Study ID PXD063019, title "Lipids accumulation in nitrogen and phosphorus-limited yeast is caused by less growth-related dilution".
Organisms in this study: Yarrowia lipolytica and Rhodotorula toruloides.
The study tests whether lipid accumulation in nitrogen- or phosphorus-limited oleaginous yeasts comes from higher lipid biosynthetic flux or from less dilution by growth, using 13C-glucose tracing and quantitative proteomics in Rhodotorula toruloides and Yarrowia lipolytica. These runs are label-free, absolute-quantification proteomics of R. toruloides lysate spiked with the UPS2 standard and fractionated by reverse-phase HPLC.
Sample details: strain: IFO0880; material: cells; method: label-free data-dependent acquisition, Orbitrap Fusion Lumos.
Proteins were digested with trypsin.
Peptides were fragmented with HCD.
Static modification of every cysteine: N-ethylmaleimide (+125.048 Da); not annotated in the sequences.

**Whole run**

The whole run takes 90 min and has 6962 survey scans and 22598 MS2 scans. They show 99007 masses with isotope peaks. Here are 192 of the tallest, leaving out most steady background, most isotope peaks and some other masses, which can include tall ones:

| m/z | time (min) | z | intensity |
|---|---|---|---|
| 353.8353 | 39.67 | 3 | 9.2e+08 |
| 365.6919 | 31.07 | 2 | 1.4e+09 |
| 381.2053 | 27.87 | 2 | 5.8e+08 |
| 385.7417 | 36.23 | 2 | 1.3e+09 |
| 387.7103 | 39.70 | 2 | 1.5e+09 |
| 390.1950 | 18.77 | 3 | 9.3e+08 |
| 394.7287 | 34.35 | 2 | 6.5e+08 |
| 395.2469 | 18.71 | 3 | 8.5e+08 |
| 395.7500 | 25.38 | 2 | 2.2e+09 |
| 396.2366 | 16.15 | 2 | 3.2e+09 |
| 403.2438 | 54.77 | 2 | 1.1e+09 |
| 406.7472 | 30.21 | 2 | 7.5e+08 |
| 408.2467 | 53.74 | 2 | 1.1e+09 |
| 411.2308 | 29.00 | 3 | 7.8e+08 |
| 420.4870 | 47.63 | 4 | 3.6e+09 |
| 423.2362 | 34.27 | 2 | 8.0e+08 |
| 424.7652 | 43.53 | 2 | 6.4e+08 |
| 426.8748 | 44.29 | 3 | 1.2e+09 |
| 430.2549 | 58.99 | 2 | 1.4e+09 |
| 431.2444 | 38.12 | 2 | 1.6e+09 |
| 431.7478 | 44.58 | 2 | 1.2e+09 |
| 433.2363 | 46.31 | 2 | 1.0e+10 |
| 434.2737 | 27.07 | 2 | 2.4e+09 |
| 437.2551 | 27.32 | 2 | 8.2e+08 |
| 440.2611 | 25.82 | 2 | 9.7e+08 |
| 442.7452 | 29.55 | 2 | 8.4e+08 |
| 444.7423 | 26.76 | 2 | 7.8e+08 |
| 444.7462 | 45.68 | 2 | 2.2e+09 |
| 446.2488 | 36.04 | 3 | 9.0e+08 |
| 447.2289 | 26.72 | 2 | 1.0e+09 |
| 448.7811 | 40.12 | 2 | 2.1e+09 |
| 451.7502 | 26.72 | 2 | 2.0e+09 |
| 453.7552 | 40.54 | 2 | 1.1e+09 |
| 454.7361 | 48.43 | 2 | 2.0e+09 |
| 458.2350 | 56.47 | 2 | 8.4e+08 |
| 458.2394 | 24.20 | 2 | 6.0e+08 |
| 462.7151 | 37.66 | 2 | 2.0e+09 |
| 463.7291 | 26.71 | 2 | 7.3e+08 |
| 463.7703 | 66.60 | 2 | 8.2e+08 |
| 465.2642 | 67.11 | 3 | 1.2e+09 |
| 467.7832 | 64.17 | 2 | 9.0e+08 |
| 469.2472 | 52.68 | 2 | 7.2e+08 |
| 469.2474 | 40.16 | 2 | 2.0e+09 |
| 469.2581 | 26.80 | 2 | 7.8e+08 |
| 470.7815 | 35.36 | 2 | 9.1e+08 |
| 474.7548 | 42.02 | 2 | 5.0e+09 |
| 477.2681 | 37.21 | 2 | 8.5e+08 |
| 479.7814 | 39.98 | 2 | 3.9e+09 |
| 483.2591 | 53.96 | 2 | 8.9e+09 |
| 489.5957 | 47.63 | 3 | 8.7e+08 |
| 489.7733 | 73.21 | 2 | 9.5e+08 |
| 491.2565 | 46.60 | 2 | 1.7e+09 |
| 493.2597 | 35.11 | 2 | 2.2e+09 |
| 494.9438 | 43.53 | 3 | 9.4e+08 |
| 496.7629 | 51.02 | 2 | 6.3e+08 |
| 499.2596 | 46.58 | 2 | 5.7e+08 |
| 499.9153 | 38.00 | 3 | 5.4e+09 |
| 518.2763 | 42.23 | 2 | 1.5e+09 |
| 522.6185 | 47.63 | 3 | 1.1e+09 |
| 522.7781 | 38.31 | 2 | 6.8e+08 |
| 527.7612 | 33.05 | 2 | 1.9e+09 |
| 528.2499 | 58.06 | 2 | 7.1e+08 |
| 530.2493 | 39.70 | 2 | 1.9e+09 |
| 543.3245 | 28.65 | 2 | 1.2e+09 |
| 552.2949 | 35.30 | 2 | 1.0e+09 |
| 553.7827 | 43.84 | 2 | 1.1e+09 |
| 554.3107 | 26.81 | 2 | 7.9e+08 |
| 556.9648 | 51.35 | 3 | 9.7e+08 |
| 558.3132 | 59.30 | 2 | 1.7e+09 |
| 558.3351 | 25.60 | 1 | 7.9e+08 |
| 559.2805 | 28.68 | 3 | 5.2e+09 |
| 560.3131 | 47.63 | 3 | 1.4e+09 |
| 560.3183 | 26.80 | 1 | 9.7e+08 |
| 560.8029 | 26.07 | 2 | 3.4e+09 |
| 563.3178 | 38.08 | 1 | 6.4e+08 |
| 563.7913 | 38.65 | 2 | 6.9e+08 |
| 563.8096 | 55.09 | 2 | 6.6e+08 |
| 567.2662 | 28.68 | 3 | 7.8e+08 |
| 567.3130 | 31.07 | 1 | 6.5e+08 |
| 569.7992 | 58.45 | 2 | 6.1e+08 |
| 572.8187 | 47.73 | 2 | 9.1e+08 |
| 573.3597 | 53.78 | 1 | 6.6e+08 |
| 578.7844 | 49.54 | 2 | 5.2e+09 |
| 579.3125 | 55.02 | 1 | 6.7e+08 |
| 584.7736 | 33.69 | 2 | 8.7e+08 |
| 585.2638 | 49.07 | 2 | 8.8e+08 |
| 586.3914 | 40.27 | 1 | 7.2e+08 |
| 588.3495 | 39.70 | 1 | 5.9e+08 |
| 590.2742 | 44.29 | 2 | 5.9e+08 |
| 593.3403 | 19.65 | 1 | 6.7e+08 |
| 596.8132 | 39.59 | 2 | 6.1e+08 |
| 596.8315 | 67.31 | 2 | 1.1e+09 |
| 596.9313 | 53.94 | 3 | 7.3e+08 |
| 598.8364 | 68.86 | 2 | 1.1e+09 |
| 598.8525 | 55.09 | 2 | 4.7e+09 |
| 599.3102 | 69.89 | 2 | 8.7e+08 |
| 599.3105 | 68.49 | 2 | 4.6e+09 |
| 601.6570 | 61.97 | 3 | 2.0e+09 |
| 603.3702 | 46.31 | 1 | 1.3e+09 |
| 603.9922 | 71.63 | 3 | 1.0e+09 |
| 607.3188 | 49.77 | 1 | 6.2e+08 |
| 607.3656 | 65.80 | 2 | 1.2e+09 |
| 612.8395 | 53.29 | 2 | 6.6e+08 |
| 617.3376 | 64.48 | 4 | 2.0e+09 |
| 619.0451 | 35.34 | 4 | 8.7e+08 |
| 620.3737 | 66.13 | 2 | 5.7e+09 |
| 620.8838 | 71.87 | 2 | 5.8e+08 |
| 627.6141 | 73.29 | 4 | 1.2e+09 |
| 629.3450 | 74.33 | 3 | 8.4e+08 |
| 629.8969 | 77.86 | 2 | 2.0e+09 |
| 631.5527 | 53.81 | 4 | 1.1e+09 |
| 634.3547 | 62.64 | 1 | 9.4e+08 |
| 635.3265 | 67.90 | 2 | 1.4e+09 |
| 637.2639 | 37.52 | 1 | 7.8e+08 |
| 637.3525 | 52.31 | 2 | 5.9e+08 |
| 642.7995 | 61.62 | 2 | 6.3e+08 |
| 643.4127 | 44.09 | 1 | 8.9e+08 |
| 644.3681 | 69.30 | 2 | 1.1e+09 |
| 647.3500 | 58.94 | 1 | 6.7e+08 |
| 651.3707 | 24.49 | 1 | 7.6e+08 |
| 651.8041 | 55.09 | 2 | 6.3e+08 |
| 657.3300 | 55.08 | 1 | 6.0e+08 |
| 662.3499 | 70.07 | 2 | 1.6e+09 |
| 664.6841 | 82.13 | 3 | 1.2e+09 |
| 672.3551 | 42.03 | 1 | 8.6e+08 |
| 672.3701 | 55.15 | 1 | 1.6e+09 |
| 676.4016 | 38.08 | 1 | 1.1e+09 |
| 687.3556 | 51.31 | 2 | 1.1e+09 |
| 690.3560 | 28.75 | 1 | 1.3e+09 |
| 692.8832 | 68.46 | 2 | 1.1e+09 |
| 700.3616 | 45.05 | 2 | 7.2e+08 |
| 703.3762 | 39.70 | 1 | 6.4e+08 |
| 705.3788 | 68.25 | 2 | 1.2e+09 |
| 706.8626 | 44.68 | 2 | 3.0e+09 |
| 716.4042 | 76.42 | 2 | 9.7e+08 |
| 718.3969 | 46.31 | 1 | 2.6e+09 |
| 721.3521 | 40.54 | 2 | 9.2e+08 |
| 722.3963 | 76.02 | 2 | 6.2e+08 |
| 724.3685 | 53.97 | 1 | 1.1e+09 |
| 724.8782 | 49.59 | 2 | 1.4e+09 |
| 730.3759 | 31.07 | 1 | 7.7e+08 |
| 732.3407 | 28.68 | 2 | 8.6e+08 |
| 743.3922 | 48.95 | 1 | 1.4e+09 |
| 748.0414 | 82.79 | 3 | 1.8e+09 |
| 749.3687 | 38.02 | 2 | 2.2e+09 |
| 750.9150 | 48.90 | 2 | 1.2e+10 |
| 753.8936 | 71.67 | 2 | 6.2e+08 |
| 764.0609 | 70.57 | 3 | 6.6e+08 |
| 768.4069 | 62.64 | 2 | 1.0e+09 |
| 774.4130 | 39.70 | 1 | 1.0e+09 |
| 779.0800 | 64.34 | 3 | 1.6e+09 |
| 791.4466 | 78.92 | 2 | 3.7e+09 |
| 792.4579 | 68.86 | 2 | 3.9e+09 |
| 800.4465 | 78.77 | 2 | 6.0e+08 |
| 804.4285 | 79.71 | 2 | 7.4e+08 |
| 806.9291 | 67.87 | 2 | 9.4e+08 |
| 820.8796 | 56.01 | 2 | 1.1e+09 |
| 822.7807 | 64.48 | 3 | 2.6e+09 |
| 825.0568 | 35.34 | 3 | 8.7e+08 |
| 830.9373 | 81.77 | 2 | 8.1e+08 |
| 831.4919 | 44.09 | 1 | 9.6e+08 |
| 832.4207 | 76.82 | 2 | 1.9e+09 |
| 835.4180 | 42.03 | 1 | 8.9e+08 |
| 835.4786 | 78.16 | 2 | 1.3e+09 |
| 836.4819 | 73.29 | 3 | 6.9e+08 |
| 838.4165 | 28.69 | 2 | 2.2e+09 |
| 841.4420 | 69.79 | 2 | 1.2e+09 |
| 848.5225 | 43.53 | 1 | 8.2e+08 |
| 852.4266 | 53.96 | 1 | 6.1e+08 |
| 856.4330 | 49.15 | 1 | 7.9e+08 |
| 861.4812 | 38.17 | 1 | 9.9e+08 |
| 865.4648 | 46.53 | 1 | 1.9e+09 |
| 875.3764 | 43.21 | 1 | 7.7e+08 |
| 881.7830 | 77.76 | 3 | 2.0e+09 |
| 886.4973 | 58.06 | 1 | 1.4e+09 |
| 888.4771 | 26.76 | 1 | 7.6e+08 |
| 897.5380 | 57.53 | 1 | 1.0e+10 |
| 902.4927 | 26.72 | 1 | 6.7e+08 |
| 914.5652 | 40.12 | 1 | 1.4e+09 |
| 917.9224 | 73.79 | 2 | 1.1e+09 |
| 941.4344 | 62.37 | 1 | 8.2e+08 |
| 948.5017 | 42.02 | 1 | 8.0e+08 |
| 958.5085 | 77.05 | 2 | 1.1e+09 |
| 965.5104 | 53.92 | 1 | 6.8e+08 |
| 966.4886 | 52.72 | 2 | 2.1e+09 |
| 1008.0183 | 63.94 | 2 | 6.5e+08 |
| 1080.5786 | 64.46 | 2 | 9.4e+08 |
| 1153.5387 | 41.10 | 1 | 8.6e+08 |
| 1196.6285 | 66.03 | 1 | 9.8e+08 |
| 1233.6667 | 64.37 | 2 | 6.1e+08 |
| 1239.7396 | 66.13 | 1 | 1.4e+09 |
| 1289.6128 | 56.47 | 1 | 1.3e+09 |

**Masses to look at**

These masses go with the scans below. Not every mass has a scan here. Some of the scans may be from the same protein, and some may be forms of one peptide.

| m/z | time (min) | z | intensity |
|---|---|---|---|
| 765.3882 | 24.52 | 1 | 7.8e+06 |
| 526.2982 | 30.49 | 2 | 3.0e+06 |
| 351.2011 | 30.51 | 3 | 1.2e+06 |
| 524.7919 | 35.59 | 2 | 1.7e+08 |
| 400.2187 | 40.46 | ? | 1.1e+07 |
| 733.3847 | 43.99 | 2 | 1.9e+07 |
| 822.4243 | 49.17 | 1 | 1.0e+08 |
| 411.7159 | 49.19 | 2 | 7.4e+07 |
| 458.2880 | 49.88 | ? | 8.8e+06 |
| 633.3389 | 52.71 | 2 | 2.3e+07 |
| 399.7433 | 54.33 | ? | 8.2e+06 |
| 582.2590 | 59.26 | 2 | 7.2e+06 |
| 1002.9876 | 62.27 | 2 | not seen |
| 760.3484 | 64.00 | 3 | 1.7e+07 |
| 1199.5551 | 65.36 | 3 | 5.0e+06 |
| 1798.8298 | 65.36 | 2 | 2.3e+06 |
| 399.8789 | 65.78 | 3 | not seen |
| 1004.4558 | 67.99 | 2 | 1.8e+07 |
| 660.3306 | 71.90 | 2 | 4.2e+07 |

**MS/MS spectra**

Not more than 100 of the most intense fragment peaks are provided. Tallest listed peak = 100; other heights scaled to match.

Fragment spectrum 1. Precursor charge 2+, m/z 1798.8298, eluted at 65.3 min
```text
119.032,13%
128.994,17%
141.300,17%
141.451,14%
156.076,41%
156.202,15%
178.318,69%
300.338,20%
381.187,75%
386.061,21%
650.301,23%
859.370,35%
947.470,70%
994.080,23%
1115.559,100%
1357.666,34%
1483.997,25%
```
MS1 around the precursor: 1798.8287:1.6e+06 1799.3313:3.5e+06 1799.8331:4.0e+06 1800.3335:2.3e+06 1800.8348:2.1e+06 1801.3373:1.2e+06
Suggested sequence: QYGAQWAAYVQQQQMMAQQGGQPAPAGAAAQPQH - 60%
Protein: BY PROTMAP: gi|472581238|gb|EMS18982.1| polyadenylate-binding protein [Rhodosporidium toruloides NP11] gi|647399965|emb|CDR44981.1| RHTO0S10e03862g1_1 [Rhodosporidium toruloides] (FGENESH: predicted gene_6.245, A0A0K3CFW4), if the peptide is right
Ion assignments: 1115.559: y12 | 381.187: y3 | 947.470: y10 | 156.076: y1 | 859.370: b8-NH3 | 1357.666: y15

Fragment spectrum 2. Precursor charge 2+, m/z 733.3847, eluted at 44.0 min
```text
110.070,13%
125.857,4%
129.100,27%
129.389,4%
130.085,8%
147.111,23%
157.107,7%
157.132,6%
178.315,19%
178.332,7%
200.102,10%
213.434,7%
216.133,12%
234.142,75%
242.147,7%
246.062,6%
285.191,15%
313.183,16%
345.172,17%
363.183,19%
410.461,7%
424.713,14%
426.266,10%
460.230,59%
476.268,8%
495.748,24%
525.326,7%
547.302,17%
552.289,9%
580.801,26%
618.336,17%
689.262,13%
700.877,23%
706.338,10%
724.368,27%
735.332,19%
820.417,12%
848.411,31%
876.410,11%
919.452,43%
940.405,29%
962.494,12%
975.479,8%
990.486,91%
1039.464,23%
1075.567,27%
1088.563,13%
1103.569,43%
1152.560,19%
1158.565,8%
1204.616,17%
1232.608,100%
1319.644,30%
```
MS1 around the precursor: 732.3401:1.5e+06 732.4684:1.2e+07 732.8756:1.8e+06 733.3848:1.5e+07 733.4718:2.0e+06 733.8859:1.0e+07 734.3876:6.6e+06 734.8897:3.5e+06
Suggested sequence: RQYSEAIAALESK - 99%
Protein: BY PROTMAP: gi|472587622|gb|EMS25118.1| kinesin family member 4/7/21/27 [Rhodosporidium toruloides NP11] gi|647398671|emb|CDR42794.1| RHTO0S07e04192g1_1 [Rhodosporidium toruloides] (FGENESH: predicted gene_7.112, A0A0K3CKY8)
Ion assignments: 1232.608: b11 | 990.486: b9 | 234.142: y2 | 460.230: b8^2+ | 1103.569: b10 | 919.452: b8 | 848.411: b7 | 1319.644: b12 | 724.368: precursor-H2O^2+ | 129.100: y1-H2O | 495.748: b9^2+ | 147.111: y1 | 735.332: b6 | 363.183: y3 | 1204.616: a11 | 618.336: y6 | 345.172: y3-H2O | 547.302: y5 | 424.713: b7^2+ | 216.133: y2-H2O | 820.417: a7 | 962.494: a9 | 552.289: b10^2+ | 476.268: y4 | 130.085: y1-NH3

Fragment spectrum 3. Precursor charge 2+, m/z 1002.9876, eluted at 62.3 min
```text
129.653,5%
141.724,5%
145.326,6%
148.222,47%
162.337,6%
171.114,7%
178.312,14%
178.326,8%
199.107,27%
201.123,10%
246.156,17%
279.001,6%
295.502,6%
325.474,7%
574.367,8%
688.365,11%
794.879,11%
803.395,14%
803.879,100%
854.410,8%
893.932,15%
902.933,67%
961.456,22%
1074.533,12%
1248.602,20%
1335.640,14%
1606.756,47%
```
Suggested sequence: SLPTPSSSSSLSADDLVDAR - 99%
Protein: Threonine dehydratase (FGENESH: predicted gene_2.4, A0A0K3C5L0)
Ion assignments: 803.879: y16^2+ | 902.933: y18^2+ | 1606.756: y16 | 199.107: int PT | 961.456: y9 | 1248.602: y12 | 246.156: y2 | 893.932: y18-H2O^2+ | 803.395: y7 | 1335.640: y13 | 1074.533: y10 | 688.365: y6 | 794.879: y16-H2O^2+ | 201.123: b2 | 854.410: y17^2+ | 171.114: int PT-CO

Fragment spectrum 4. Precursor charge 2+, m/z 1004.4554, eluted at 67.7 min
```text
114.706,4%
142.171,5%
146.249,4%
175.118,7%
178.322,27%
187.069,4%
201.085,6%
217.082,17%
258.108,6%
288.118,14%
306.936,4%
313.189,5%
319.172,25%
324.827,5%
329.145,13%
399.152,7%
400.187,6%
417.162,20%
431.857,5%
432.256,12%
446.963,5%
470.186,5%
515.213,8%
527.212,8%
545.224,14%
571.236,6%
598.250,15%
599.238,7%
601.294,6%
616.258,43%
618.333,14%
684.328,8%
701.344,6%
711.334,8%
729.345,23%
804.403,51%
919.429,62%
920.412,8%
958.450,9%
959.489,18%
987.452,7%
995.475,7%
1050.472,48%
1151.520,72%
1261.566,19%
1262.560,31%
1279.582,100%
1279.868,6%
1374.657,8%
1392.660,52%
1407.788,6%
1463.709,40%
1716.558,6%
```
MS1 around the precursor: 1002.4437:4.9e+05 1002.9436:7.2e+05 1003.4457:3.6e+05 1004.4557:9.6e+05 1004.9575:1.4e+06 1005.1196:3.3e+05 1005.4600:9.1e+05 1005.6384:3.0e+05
Suggested sequence: TDAEQAIQTMN[Deamidated]GEWLGSR - 99%
Protein: BY PROTMAP: gi|472581238|gb|EMS18982.1| polyadenylate-binding protein [Rhodosporidium toruloides NP11] gi|647399965|emb|CDR44981.1| RHTO0S10e03862g1_1 [Rhodosporidium toruloides] (FGENESH: predicted gene_6.245, A0A0K3CFW4)
Ion assignments: 1279.582: y11 | 1151.520: y10 | 919.429: y8 | 1392.660: y12 | 804.403: y7 | 1050.472: y9 | 616.258: b6 | 1463.709: y13 | 1262.560: y11-NH3 | 319.172: y3 | 729.345: b7 | 417.162: b4 | 1261.566: y11-H2O | 217.082: b2 | 598.250: b6-H2O | 545.224: b5 | 288.118: b3 | 618.333: y5 | 329.145: int AEQ | 432.256: y4 | 958.450: b9 | 1374.657: y12-H2O | 711.334: b7-H2O | 527.212: b5-H2O | 175.118: y1 | 399.152: b4-H2O | 599.238: b6-NH3 | 201.085: int AE | 400.187: int AEQA | 258.108: int EQ | 701.344: a7 | 313.189: int QAI

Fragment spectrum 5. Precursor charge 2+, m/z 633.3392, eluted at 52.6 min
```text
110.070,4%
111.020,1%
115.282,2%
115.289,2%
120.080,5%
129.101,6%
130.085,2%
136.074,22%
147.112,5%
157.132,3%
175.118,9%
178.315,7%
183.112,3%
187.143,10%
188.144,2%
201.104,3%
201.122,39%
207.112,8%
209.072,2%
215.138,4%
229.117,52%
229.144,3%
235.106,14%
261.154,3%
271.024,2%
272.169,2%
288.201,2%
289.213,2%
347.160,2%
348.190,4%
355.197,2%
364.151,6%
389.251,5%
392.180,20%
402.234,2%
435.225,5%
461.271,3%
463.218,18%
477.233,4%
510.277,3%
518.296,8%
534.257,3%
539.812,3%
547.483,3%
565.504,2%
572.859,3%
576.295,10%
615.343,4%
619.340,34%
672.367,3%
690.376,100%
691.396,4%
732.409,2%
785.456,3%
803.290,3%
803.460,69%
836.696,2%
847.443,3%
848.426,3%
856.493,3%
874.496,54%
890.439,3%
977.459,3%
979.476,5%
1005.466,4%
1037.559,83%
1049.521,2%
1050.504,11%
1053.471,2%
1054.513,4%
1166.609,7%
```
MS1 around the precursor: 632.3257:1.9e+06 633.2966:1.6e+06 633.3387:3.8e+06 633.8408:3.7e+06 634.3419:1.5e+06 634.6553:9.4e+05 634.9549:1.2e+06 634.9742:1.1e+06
Suggested sequence: VEYAIATETLR - 99%
Protein: BY PROTMAP: gi|472587622|gb|EMS25118.1| kinesin family member 4/7/21/27 [Rhodosporidium toruloides NP11] gi|647398671|emb|CDR42794.1| RHTO0S07e04192g1_1 [Rhodosporidium toruloides] (FGENESH: predicted gene_7.112, A0A0K3CKY8)
Ion assignments: 690.376: y6 | 1037.559: y9 | 803.460: y7 | 874.496: y8 | 229.117: b2 | 201.122: a2 | 619.340: y5 | 136.074: immonium Y | 392.180: b3 | 463.218: b4 | 235.106: int YA | 187.143: int TL-CO | 576.295: b5 | 175.118: y1 | 207.112: int YA-CO | 518.296: y4 | 1166.609: y10 | 364.151: int EYA | 389.251: y3 | 435.225: a4 | 215.138: int TL | 348.190: int YAI | 477.233: int EYAI | 672.367: y6-H2O | 785.456: y7-H2O | 856.493: y8-H2O | 510.277: y9-H2O^2+ | 402.234: y7^2+ | 188.144: int TL-CO iso1 | 288.201: y2

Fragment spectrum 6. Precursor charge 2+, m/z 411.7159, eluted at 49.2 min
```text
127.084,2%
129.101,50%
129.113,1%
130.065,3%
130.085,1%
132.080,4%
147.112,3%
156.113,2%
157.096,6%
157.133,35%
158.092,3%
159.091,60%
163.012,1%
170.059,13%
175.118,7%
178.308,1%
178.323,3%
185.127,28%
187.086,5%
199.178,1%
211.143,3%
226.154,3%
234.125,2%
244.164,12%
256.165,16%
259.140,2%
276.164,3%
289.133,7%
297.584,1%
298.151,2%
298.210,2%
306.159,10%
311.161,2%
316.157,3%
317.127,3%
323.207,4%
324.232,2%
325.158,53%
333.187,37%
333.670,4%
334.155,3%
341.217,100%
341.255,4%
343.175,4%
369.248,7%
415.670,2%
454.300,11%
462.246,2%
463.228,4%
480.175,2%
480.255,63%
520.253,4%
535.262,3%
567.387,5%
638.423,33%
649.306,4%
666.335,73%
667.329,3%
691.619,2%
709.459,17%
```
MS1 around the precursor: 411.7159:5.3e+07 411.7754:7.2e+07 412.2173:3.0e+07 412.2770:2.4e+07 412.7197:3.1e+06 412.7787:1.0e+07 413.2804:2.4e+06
Suggested sequence: GVWFGTR - 98%
Protein: Sulfide:quinone oxidoreductase, mitochondrial (AAT19DRAFT_13564, A0A2T0ABX1)
Ion assignments: 666.335: y5 | 480.255: y4 | 159.091: immonium W | 325.158: y5-NH3^2+ | 129.101: a2 | 333.187: y3 | 306.159: int WF-CO | 175.118: y1 | 157.096: b2 | 333.670: y5^2+ | 463.228: y4-NH3 | 343.175: b3 | 649.306: y5-NH3 | 158.092: y1-NH3 | 276.164: y2 | 334.155: int WF | 316.157: y3-NH3 | 462.246: y4-H2O | 259.140: y2-NH3 | 129.113: immonium R

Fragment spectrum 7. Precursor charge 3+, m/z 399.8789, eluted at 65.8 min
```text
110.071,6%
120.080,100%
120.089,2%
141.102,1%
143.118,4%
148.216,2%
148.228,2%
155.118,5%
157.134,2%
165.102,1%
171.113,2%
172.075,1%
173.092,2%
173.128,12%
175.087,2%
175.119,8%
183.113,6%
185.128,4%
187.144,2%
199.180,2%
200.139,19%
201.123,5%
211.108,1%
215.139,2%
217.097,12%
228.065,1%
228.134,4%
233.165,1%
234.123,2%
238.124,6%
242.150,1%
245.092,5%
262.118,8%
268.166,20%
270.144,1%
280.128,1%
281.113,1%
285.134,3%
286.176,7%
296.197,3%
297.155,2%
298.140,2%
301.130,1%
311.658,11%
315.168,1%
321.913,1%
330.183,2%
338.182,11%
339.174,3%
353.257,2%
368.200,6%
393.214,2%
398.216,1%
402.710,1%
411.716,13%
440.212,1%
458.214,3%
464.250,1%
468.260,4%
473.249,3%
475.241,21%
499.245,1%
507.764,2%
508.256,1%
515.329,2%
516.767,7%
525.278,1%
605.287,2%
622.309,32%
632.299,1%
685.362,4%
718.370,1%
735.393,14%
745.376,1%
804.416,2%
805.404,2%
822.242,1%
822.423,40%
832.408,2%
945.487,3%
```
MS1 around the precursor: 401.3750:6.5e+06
Suggested sequence: FNISLFHYR isolated at M+1 - 99%
Protein: Threonine dehydratase (FGENESH: predicted gene_2.4, A0A0K3C5L0)
Ion assignments: 120.080: immonium F | 822.423: y6 | 622.309: y4 | 475.241: y3 | 200.139: int NI-CO | 735.393: y5 | 411.716: y6^2+ | 173.128: int IS-CO | 311.658: y4^2+ | 338.182: y2 | 262.118: b2 | 175.119: y1 | 516.767: y8-NH3^2+ | 368.200: y5^2+ | 110.071: immonium H | 183.113: int IS-H2O | 238.124: y3^2+ | 245.092: b2-NH3 | 201.123: int IS | 468.260: y7^2+ | 228.134: int NI | 285.134: int FH | 458.214: y3-NH3 | 805.404: y6-NH3 | 297.155: int NIS-H2O | 234.123: a2 | 605.287: y4-NH3 | 804.416: y6-H2O | 525.278: y8^2+ | 402.710: y6-H2O^2+ | 315.168: int NIS | 718.370: y5-NH3 | 301.130: int HY | 398.216: int LFH

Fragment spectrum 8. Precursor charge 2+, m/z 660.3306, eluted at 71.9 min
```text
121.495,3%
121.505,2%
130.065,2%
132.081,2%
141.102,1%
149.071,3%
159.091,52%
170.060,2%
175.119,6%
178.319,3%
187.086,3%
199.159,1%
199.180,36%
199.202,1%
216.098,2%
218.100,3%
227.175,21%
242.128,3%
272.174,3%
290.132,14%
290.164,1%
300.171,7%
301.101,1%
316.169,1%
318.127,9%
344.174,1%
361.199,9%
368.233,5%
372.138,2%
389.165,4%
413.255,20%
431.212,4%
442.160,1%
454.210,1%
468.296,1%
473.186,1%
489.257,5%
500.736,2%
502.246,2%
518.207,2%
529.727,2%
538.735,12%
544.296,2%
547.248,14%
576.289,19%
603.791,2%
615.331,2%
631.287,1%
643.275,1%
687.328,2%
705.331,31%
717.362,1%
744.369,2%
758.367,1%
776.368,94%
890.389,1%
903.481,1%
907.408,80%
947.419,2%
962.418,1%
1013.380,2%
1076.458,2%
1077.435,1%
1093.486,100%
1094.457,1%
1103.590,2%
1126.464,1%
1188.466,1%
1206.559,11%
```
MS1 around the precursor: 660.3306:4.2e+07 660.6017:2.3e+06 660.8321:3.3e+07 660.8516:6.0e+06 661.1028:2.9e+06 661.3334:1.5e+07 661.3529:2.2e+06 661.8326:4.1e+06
Suggested sequence: ILWMAESQWR - 99%
Protein: Sulfide:quinone oxidoreductase, mitochondrial (AAT19DRAFT_13564, A0A2T0ABX1)
Ion assignments: 1093.486: y8 | 776.368: y6 | 907.408: y7 | 159.091: immonium W | 199.180: a2 | 705.331: y5 | 227.175: b2 | 413.255: b3 | 576.289: y4 | 547.248: y8^2+ | 290.132: int WM-CO | 538.735: y8-NH3^2+ | 361.199: y2 | 318.127: int WM | 300.171: int LW | 175.119: y1 | 489.257: y3 | 389.165: int WMA | 431.212: int LWM | 272.174: int LW-CO | 544.296: b4 | 603.791: y9^2+ | 1076.458: y8-NH3 | 502.246: int LWMA | 615.331: b5 | 518.207: int WMAE | 744.369: b6 | 216.098: int SQ | 344.174: y2-NH3 | 454.210: y7^2+ | 890.389: y7-NH3

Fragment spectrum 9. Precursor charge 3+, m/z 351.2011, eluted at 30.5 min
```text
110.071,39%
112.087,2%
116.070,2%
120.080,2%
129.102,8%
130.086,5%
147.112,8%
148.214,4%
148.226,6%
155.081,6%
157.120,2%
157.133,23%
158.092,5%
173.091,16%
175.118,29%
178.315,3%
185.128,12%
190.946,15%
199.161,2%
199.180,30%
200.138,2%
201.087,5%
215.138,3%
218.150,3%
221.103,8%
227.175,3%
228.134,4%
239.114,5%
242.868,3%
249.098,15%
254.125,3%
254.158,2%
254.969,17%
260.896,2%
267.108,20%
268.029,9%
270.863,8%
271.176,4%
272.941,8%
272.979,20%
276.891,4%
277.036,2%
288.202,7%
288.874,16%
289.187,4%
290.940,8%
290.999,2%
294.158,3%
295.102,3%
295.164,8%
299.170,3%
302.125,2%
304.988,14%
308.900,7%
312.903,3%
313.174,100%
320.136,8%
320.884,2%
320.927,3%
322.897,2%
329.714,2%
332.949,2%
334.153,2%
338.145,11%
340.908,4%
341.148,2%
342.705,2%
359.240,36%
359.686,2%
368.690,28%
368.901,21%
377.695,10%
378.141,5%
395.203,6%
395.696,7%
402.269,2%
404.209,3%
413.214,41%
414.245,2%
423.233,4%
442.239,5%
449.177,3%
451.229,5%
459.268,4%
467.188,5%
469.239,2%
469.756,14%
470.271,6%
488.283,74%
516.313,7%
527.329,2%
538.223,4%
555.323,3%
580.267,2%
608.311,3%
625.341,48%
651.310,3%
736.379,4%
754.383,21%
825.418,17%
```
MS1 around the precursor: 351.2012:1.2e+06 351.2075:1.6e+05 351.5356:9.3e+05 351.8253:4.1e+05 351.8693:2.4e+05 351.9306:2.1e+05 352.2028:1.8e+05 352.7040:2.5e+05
Suggested sequence: LLAEHEALR - 99%
Protein: BY PROTMAP: gi|472587622|gb|EMS25118.1| kinesin family member 4/7/21/27 [Rhodosporidium toruloides NP11] gi|647398671|emb|CDR42794.1| RHTO0S07e04192g1_1 [Rhodosporidium toruloides] (FGENESH: predicted gene_7.112, A0A0K3CKY8)
Ion assignments: 313.174: y5^2+ | 488.283: y4 | 625.341: y5 | 413.214: y7^2+ | 110.071: immonium H | 359.240: y3 | 199.180: a2 | 175.118: y1 | 368.690: y6-H2O^2+ | 157.133: int LA-CO | 754.383: y6 | 267.108: int EH | 825.418: y7 | 173.091: int AE-CO | 249.098: int EH-H2O | 469.756: y8^2+ | 185.128: int LA | 338.145: int AEH | 377.695: y6^2+ | 320.136: int AEH-H2O | 288.202: y2 | 470.271: y4-H2O | 158.092: y1-NH3 | 451.229: int LAEH | 201.087: int AE | 239.114: int EH-CO | 467.188: int AEHE | 736.379: y6-H2O | 271.176: y2-NH3 | 608.311: y5-NH3 | 227.175: b2 | 404.209: y7-H2O^2+ | 112.087: immonium R-NH3

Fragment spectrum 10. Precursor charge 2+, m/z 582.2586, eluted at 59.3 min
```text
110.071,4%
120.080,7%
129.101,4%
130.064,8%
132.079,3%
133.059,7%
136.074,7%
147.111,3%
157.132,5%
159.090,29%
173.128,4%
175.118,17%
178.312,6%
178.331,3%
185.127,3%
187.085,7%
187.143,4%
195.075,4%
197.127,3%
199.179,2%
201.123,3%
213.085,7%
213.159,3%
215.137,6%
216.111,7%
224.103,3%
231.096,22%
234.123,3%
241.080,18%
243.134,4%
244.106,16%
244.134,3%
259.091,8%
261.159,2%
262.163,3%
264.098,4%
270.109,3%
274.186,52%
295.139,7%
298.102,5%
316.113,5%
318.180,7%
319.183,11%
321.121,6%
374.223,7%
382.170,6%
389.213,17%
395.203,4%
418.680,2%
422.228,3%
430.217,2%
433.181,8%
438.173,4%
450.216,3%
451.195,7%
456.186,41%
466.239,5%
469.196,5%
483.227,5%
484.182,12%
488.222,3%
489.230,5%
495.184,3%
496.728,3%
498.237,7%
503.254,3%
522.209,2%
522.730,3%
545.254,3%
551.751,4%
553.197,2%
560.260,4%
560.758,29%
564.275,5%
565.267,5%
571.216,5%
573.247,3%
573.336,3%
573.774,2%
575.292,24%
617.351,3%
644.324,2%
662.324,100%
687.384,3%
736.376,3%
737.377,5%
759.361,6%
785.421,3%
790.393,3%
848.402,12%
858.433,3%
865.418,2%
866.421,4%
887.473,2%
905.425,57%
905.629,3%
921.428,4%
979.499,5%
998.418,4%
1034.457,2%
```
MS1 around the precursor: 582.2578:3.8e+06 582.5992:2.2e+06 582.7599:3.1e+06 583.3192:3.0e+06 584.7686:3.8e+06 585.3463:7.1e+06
Suggested sequence: EEGWSWDVR - 99%
Protein: HIT-like domain-containing protein (AAT19DRAFT_10224, A0A2T0A033)
Ion assignments: 662.324: y5 | 905.425: y7 | 274.186: y2 | 159.090: immonium W | 575.292: y4 | 231.096: a2 | 241.080: b2-H2O | 389.213: y3 | 175.118: y1 | 244.106: int GW | 848.402: y6 | 484.182: b4-H2O | 259.091: b2 | 216.111: int GW-CO | 316.113: b3 | 298.102: b3-H2O | 571.216: b5-H2O | 573.247: precursor-H2O^2+ | 1034.457: y8

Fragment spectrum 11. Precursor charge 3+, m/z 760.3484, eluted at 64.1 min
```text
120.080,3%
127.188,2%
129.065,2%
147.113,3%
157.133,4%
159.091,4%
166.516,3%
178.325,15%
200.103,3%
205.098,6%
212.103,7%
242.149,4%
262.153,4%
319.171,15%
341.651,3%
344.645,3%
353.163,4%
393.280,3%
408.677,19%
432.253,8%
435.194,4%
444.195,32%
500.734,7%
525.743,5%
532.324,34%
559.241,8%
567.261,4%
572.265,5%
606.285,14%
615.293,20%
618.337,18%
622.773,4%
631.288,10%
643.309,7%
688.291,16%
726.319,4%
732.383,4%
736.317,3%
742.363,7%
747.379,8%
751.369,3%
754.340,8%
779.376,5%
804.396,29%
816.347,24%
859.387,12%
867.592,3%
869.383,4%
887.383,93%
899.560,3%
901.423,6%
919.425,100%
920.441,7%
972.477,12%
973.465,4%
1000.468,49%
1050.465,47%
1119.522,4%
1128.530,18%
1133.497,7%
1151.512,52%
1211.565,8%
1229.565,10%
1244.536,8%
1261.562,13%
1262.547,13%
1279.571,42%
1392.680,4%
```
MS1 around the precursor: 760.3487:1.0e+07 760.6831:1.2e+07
Compared with scan 4, the neutral mass is about 271.13 Da heavier. Shared peaks include that scan's y4, y5, y7, y8, y9, y10, y11 and y12. Moved by the same mass: scan 4's b3 to 559.241 (b5 here), b4 to 688.291 (b6 here), b5 to 816.347 (b7 here), b6 to 887.383 (b8 here), b7 to 1000.468 (b9 here).
Suggested sequence: DRTDAEQAIQTMN[Deamidated]GEWLGSR - 99%
Protein: BY PROTMAP: gi|472581238|gb|EMS18982.1| polyadenylate-binding protein [Rhodosporidium toruloides NP11] gi|647399965|emb|CDR44981.1| RHTO0S10e03862g1_1 [Rhodosporidium toruloides] (FGENESH: predicted gene_6.245, A0A0K3CFW4)
Ion assignments: 919.425: y8 | 887.383: b8 | 1151.512: y10 | 1000.468: b9 | 1050.465: y9 | 1279.571: y11 | 444.195: b8^2+ | 804.396: y7 | 816.347: b7 | 615.293: b11^2+ | 408.677: b7^2+ | 618.337: y5 | 1128.530: b10 | 688.291: b6 | 319.171: y3 | 606.285: b11-H2O^2+ | 1261.562: y11-H2O | 1262.547: y11-NH3 | 859.387: a8 | 972.477: a9 | 1229.565: b11 | 631.288: y11-H2O^2+ | 754.340: precursor-H2O^3+ | 432.253: y4 | 1211.565: b11-H2O | 747.379: y6 | 559.241: b5 | 500.734: b9^2+ | 1133.497: y10-H2O | 901.423: y8-H2O | 525.743: y9^2+ | 159.091: immonium W | 1392.680: y12 | 869.383: b8-H2O | 435.194: b8-H2O^2+ | 242.149: int IQ | 567.261: y10-H2O^2+ | 262.153: y2 | 200.103: int QA | 344.645: b6^2+

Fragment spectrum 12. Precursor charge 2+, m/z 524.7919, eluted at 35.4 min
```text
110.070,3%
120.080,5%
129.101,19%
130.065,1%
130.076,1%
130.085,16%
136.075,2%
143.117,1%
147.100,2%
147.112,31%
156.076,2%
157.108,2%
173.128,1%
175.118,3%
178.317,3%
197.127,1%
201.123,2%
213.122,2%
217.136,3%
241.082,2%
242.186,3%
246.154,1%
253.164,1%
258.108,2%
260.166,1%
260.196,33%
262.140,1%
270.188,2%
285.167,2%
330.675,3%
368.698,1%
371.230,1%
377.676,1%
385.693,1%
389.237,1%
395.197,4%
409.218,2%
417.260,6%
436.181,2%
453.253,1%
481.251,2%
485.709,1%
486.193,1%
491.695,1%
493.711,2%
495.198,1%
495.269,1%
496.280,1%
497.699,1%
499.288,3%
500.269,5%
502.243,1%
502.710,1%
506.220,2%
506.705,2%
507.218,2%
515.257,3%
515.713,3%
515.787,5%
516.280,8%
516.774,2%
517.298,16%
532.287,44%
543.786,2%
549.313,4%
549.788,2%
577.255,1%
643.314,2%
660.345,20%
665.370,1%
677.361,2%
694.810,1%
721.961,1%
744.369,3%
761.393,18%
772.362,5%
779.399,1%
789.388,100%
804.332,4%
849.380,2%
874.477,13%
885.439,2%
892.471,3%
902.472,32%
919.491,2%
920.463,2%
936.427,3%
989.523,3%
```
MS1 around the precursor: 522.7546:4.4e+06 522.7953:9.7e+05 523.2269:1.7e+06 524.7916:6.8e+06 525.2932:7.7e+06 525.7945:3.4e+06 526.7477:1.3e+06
Suggested sequence: RIFDQEIK - 99%
Protein: BY PROTMAP: gi|472581238|gb|EMS18982.1| polyadenylate-binding protein [Rhodosporidium toruloides NP11] gi|647399965|emb|CDR44981.1| RHTO0S10e03862g1_1 [Rhodosporidium toruloides] (FGENESH: predicted gene_6.245, A0A0K3CFW4)
Ion assignments: 789.388: b6 | 532.287: b4 | 260.196: y2 | 902.472: b7 | 147.112: y1 | 660.345: b5 | 129.101: y1-H2O | 761.393: y6-H2O | 130.085: y1-NH3 | 517.298: y4 | 874.477: y7-H2O | 516.280: precursor-NH3^2+ | 417.260: b3 | 500.269: y4-NH3 | 515.787: precursor-H2O^2+ | 772.362: b6-NH3 | 120.080: immonium F | 395.197: b6^2+ | 515.257: b4-NH3 | 242.186: y2-H2O | 330.675: b5^2+ | 499.288: y4-H2O | 892.471: y7 | 643.314: b5-NH3 | 258.108: int QE | 270.188: b2 | 885.439: b7-NH3 | 779.399: y6 | 253.164: b2-NH3 | 371.230: y3-H2O | 389.237: y3

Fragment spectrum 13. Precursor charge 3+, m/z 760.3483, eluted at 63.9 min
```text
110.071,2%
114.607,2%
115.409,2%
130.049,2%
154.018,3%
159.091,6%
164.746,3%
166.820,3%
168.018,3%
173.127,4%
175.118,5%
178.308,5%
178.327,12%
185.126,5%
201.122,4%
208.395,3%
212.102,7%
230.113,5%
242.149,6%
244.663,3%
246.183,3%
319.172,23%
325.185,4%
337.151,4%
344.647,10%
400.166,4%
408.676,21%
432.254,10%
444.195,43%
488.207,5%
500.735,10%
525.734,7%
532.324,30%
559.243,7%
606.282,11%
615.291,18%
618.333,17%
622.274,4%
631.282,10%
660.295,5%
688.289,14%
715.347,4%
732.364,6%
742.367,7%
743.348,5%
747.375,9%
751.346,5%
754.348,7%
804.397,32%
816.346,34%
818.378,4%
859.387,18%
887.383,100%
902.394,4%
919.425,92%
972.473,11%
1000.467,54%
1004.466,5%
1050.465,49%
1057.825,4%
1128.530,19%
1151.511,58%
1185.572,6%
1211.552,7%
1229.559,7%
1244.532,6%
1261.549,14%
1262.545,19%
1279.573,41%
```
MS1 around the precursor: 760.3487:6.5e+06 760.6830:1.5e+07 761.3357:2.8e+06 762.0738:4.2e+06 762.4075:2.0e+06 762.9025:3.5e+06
The same precursor as scan 11 and at about the same time. Shared peaks include scan 11's y5, y6, y7, y8, y9, y9^2+, y10 and y11.
Suggested sequence: DRTDAEQAIQTMN[Deamidated]GEWLGSR - 99%
Protein: BY PROTMAP: gi|472581238|gb|EMS18982.1| polyadenylate-binding protein [Rhodosporidium toruloides NP11] gi|647399965|emb|CDR44981.1| RHTO0S10e03862g1_1 [Rhodosporidium toruloides] (FGENESH: predicted gene_6.245, A0A0K3CFW4)
Ion assignments: 887.383: b8 | 919.425: y8 | 1151.511: y10 | 1000.467: b9 | 1050.465: y9 | 444.195: b8^2+ | 1279.573: y11 | 816.346: b7 | 804.397: y7 | 319.172: y3 | 408.676: b7^2+ | 1262.545: y11-NH3 | 1128.530: b10 | 859.387: a8 | 615.291: b11^2+ | 618.333: y5 | 688.289: b6 | 1261.549: y11-H2O | 972.473: a9 | 606.282: b11-H2O^2+ | 432.254: y4 | 631.282: y11-H2O^2+ | 500.735: b9^2+ | 344.647: b6^2+ | 747.375: y6 | 559.243: b5 | 1229.559: b11 | 1211.552: b11-H2O | 212.102: int QT-H2O | 525.734: y9^2+ | 754.348: precursor-H2O^3+ | 159.091: immonium W | 242.149: int IQ | 175.118: y1 | 1004.466: y18^2+ | 230.113: int QT | 185.126: int AI | 488.207: b4 | 660.295: a6 | 902.394: y8-NH3 | 400.166: b7-NH3^2+

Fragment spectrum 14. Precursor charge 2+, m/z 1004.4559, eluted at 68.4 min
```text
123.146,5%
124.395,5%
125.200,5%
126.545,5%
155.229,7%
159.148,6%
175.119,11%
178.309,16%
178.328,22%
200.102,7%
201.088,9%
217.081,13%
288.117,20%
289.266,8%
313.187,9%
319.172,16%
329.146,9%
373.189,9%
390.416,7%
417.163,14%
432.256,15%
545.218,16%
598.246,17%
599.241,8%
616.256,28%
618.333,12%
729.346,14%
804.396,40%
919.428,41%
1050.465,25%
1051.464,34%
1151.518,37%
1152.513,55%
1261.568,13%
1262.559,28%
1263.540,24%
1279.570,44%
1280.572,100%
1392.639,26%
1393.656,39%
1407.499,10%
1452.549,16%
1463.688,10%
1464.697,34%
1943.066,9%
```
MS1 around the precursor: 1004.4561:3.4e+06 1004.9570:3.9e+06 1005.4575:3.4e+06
Same precursor as scan 4. Shared peaks include scan 4's y5, y7, y8, y9, y10, y11, y12 and y13.
Suggested sequence: TDAEQAIQTMN[Deamidated]GEWLGSR - 99%
Protein: BY PROTMAP: gi|472581238|gb|EMS18982.1| polyadenylate-binding protein [Rhodosporidium toruloides NP11] gi|647399965|emb|CDR44981.1| RHTO0S10e03862g1_1 [Rhodosporidium toruloides] (FGENESH: predicted gene_6.245, A0A0K3CFW4)
Ion assignments: 1279.570: y11 | 919.428: y8 | 804.396: y7 | 1151.518: y10 | 1262.559: y11-NH3 | 616.256: b6 | 1392.639: y12 | 1050.465: y9 | 288.117: b3 | 598.246: b6-H2O | 545.218: b5 | 319.172: y3 | 432.256: y4 | 417.163: b4 | 729.346: b7 | 217.081: b2 | 1261.568: y11-H2O | 618.333: y5 | 175.119: y1 | 1463.688: y13 | 201.088: int AE | 329.146: int AEQ | 313.187: int QAI | 200.102: int QA

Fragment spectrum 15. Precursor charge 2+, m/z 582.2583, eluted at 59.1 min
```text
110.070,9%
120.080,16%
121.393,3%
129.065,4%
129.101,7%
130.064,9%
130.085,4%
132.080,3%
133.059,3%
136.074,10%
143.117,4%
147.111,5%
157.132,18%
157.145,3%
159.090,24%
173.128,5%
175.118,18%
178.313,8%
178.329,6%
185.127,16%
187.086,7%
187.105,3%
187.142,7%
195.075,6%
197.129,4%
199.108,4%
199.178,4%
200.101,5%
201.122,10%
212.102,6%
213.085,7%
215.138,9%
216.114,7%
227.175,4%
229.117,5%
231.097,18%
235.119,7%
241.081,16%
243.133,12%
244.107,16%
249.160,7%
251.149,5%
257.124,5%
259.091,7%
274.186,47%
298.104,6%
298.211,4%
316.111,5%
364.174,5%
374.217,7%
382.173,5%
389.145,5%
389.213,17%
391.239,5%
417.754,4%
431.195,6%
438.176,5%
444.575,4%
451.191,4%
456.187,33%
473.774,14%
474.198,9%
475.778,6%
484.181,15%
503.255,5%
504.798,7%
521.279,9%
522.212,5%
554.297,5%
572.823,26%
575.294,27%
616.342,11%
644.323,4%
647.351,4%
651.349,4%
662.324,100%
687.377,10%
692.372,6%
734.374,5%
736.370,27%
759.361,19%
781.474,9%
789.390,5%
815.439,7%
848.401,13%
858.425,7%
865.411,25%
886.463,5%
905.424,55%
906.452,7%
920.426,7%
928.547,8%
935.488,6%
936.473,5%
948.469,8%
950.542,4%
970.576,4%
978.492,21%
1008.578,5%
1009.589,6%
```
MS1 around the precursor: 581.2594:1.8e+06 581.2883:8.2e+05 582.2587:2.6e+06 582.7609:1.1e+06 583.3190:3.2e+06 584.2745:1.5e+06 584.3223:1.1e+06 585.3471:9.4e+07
Same precursor as scan 10 and at about the same time. The peaks in common include that scan's b3, y1, y2, y3, y4, y5, y6 and y7.
Suggested sequence: EEGWSWDVR - 99%
Protein: HIT-like domain-containing protein (AAT19DRAFT_10224, A0A2T0A033)
Ion assignments: 662.324: y5 | 905.424: y7 | 274.186: y2 | 575.294: y4 | 159.090: immonium W | 175.118: y1 | 231.097: a2 | 389.213: y3 | 241.081: b2-H2O | 484.181: b4-H2O | 848.401: y6 | 259.091: b2 | 298.104: b3-H2O | 316.111: b3 | 389.145: int SWD

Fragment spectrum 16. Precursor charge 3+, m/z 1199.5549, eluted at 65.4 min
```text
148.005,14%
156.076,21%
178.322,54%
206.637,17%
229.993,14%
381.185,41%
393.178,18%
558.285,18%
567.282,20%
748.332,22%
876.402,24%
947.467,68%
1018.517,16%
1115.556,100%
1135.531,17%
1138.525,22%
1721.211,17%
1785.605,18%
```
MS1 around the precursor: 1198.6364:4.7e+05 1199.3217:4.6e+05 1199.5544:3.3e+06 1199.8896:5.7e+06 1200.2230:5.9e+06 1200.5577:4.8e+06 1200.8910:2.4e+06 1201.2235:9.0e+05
Suggested sequence: QYGAQWAAYVQQQQMMAQQGGQPAPAGAAAQPQH - 60%
Protein: BY PROTMAP: gi|472581238|gb|EMS18982.1| polyadenylate-binding protein [Rhodosporidium toruloides NP11] gi|647399965|emb|CDR44981.1| RHTO0S10e03862g1_1 [Rhodosporidium toruloides] (FGENESH: predicted gene_6.245, A0A0K3CFW4), if the peptide is right
Ion assignments: 1115.556: y12 | 947.467: y10 | 381.185: y3 | 876.402: b8 | 1138.525: b10 | 156.076: y1 | 558.285: y12^2+ | 1018.517: y11

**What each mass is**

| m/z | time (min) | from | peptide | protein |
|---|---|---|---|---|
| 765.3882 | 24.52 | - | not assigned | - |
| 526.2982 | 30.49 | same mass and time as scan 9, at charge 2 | LLAEHEALR | BY PROTMAP: gi|472587622|gb|EMS25118.1| kinesin family member 4/7/21/27 [Rhodosporidium toruloides NP11] gi|647398671|emb|CDR42794.1| RHTO0S07e04192g1_1 [Rhodosporidium toruloides] (A0A0K3CKY8) |
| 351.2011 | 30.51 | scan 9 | LLAEHEALR | BY PROTMAP: gi|472587622|gb|EMS25118.1| kinesin family member 4/7/21/27 [Rhodosporidium toruloides NP11] gi|647398671|emb|CDR42794.1| RHTO0S07e04192g1_1 [Rhodosporidium toruloides] (A0A0K3CKY8) |
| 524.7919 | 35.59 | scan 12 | RIFDQEIK | BY PROTMAP: gi|472581238|gb|EMS18982.1| polyadenylate-binding protein [Rhodosporidium toruloides NP11] gi|647399965|emb|CDR44981.1| RHTO0S10e03862g1_1 [Rhodosporidium toruloides] (A0A0K3CFW4) |
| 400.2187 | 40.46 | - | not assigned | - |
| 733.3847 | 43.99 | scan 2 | RQYSEAIAALESK | BY PROTMAP: gi|472587622|gb|EMS25118.1| kinesin family member 4/7/21/27 [Rhodosporidium toruloides NP11] gi|647398671|emb|CDR42794.1| RHTO0S07e04192g1_1 [Rhodosporidium toruloides] (A0A0K3CKY8) |
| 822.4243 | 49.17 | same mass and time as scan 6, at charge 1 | GVWFGTR | Sulfide:quinone oxidoreductase, mitochondrial (A0A2T0ABX1) |
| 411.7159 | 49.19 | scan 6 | GVWFGTR | Sulfide:quinone oxidoreductase, mitochondrial (A0A2T0ABX1) |
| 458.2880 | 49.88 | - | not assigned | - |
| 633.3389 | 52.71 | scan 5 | VEYAIATETLR | BY PROTMAP: gi|472587622|gb|EMS25118.1| kinesin family member 4/7/21/27 [Rhodosporidium toruloides NP11] gi|647398671|emb|CDR42794.1| RHTO0S07e04192g1_1 [Rhodosporidium toruloides] (A0A0K3CKY8) |
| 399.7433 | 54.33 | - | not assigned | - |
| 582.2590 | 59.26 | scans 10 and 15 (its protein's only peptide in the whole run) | EEGWSWDVR | HIT-like domain-containing protein (A0A2T0A033) (rests on one peptide) |
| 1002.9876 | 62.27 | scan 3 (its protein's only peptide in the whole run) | SLPTPSSSSSLSADDLVDAR | Threonine dehydratase (A0A0K3C5L0) (rests on one peptide) |
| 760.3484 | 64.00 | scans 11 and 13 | DRTDAEQAIQTMN[Deamidated]GEWLGSR | BY PROTMAP: gi|472581238|gb|EMS18982.1| polyadenylate-binding protein [Rhodosporidium toruloides NP11] gi|647399965|emb|CDR44981.1| RHTO0S10e03862g1_1 [Rhodosporidium toruloides] (A0A0K3CFW4) |
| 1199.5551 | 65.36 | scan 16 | QYGAQWAAYVQQQQMMAQQGGQPAPAGAAAQPQH (uncertain) | BY PROTMAP: gi|472581238|gb|EMS18982.1| polyadenylate-binding protein [Rhodosporidium toruloides NP11] gi|647399965|emb|CDR44981.1| RHTO0S10e03862g1_1 [Rhodosporidium toruloides] (A0A0K3CFW4), if the peptide is right |
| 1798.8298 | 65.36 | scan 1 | QYGAQWAAYVQQQQMMAQQGGQPAPAGAAAQPQH (uncertain) | BY PROTMAP: gi|472581238|gb|EMS18982.1| polyadenylate-binding protein [Rhodosporidium toruloides NP11] gi|647399965|emb|CDR44981.1| RHTO0S10e03862g1_1 [Rhodosporidium toruloides] (A0A0K3CFW4), if the peptide is right |
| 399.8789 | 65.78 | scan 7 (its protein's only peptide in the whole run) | FNISLFHYR isolated at M+1 | Threonine dehydratase (A0A0K3C5L0) (rests on one peptide) |
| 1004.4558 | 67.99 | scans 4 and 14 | TDAEQAIQTMN[Deamidated]GEWLGSR | BY PROTMAP: gi|472581238|gb|EMS18982.1| polyadenylate-binding protein [Rhodosporidium toruloides NP11] gi|647399965|emb|CDR44981.1| RHTO0S10e03862g1_1 [Rhodosporidium toruloides] (A0A0K3CFW4) |
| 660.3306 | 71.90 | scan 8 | ILWMAESQWR | Sulfide:quinone oxidoreductase, mitochondrial (A0A2T0ABX1) |

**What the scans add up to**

- Scans 2, 5 and 9: 3 peptides of BY PROTMAP: gi|472587622|gb|EMS25118.1| kinesin family member 4/7/21/27 [Rhodosporidium toruloides NP11] gi|647398671|emb|CDR42794.1| RHTO0S07e04192g1_1 [Rhodosporidium toruloides] (FGENESH: predicted gene_7.112, A0A0K3CKY8). These scans cover residues 1585-1597, 1692-1700 and 1727-1737 of its 2243 residues.
- Scans 3 and 7: 2 peptides of Threonine dehydratase (FGENESH: predicted gene_2.4, A0A0K3C5L0). These scans cover residues 29-48 and 562-570 of its 628 residues.
- Scans 4, 11, 12, 13 and 14: 3 peptides of BY PROTMAP: gi|472581238|gb|EMS18982.1| polyadenylate-binding protein [Rhodosporidium toruloides NP11] gi|647399965|emb|CDR44981.1| RHTO0S10e03862g1_1 [Rhodosporidium toruloides] (FGENESH: predicted gene_6.245, A0A0K3CFW4). These scans cover residues 94-101 and 170-189 of its 406 residues. Scans 1 and 16 may belong here too.
- Scans 6 and 8: 2 peptides of Sulfide:quinone oxidoreductase, mitochondrial (AAT19DRAFT_13564, A0A2T0ABX1). These scans cover residues 203-212 and 429-435 of its 450 residues.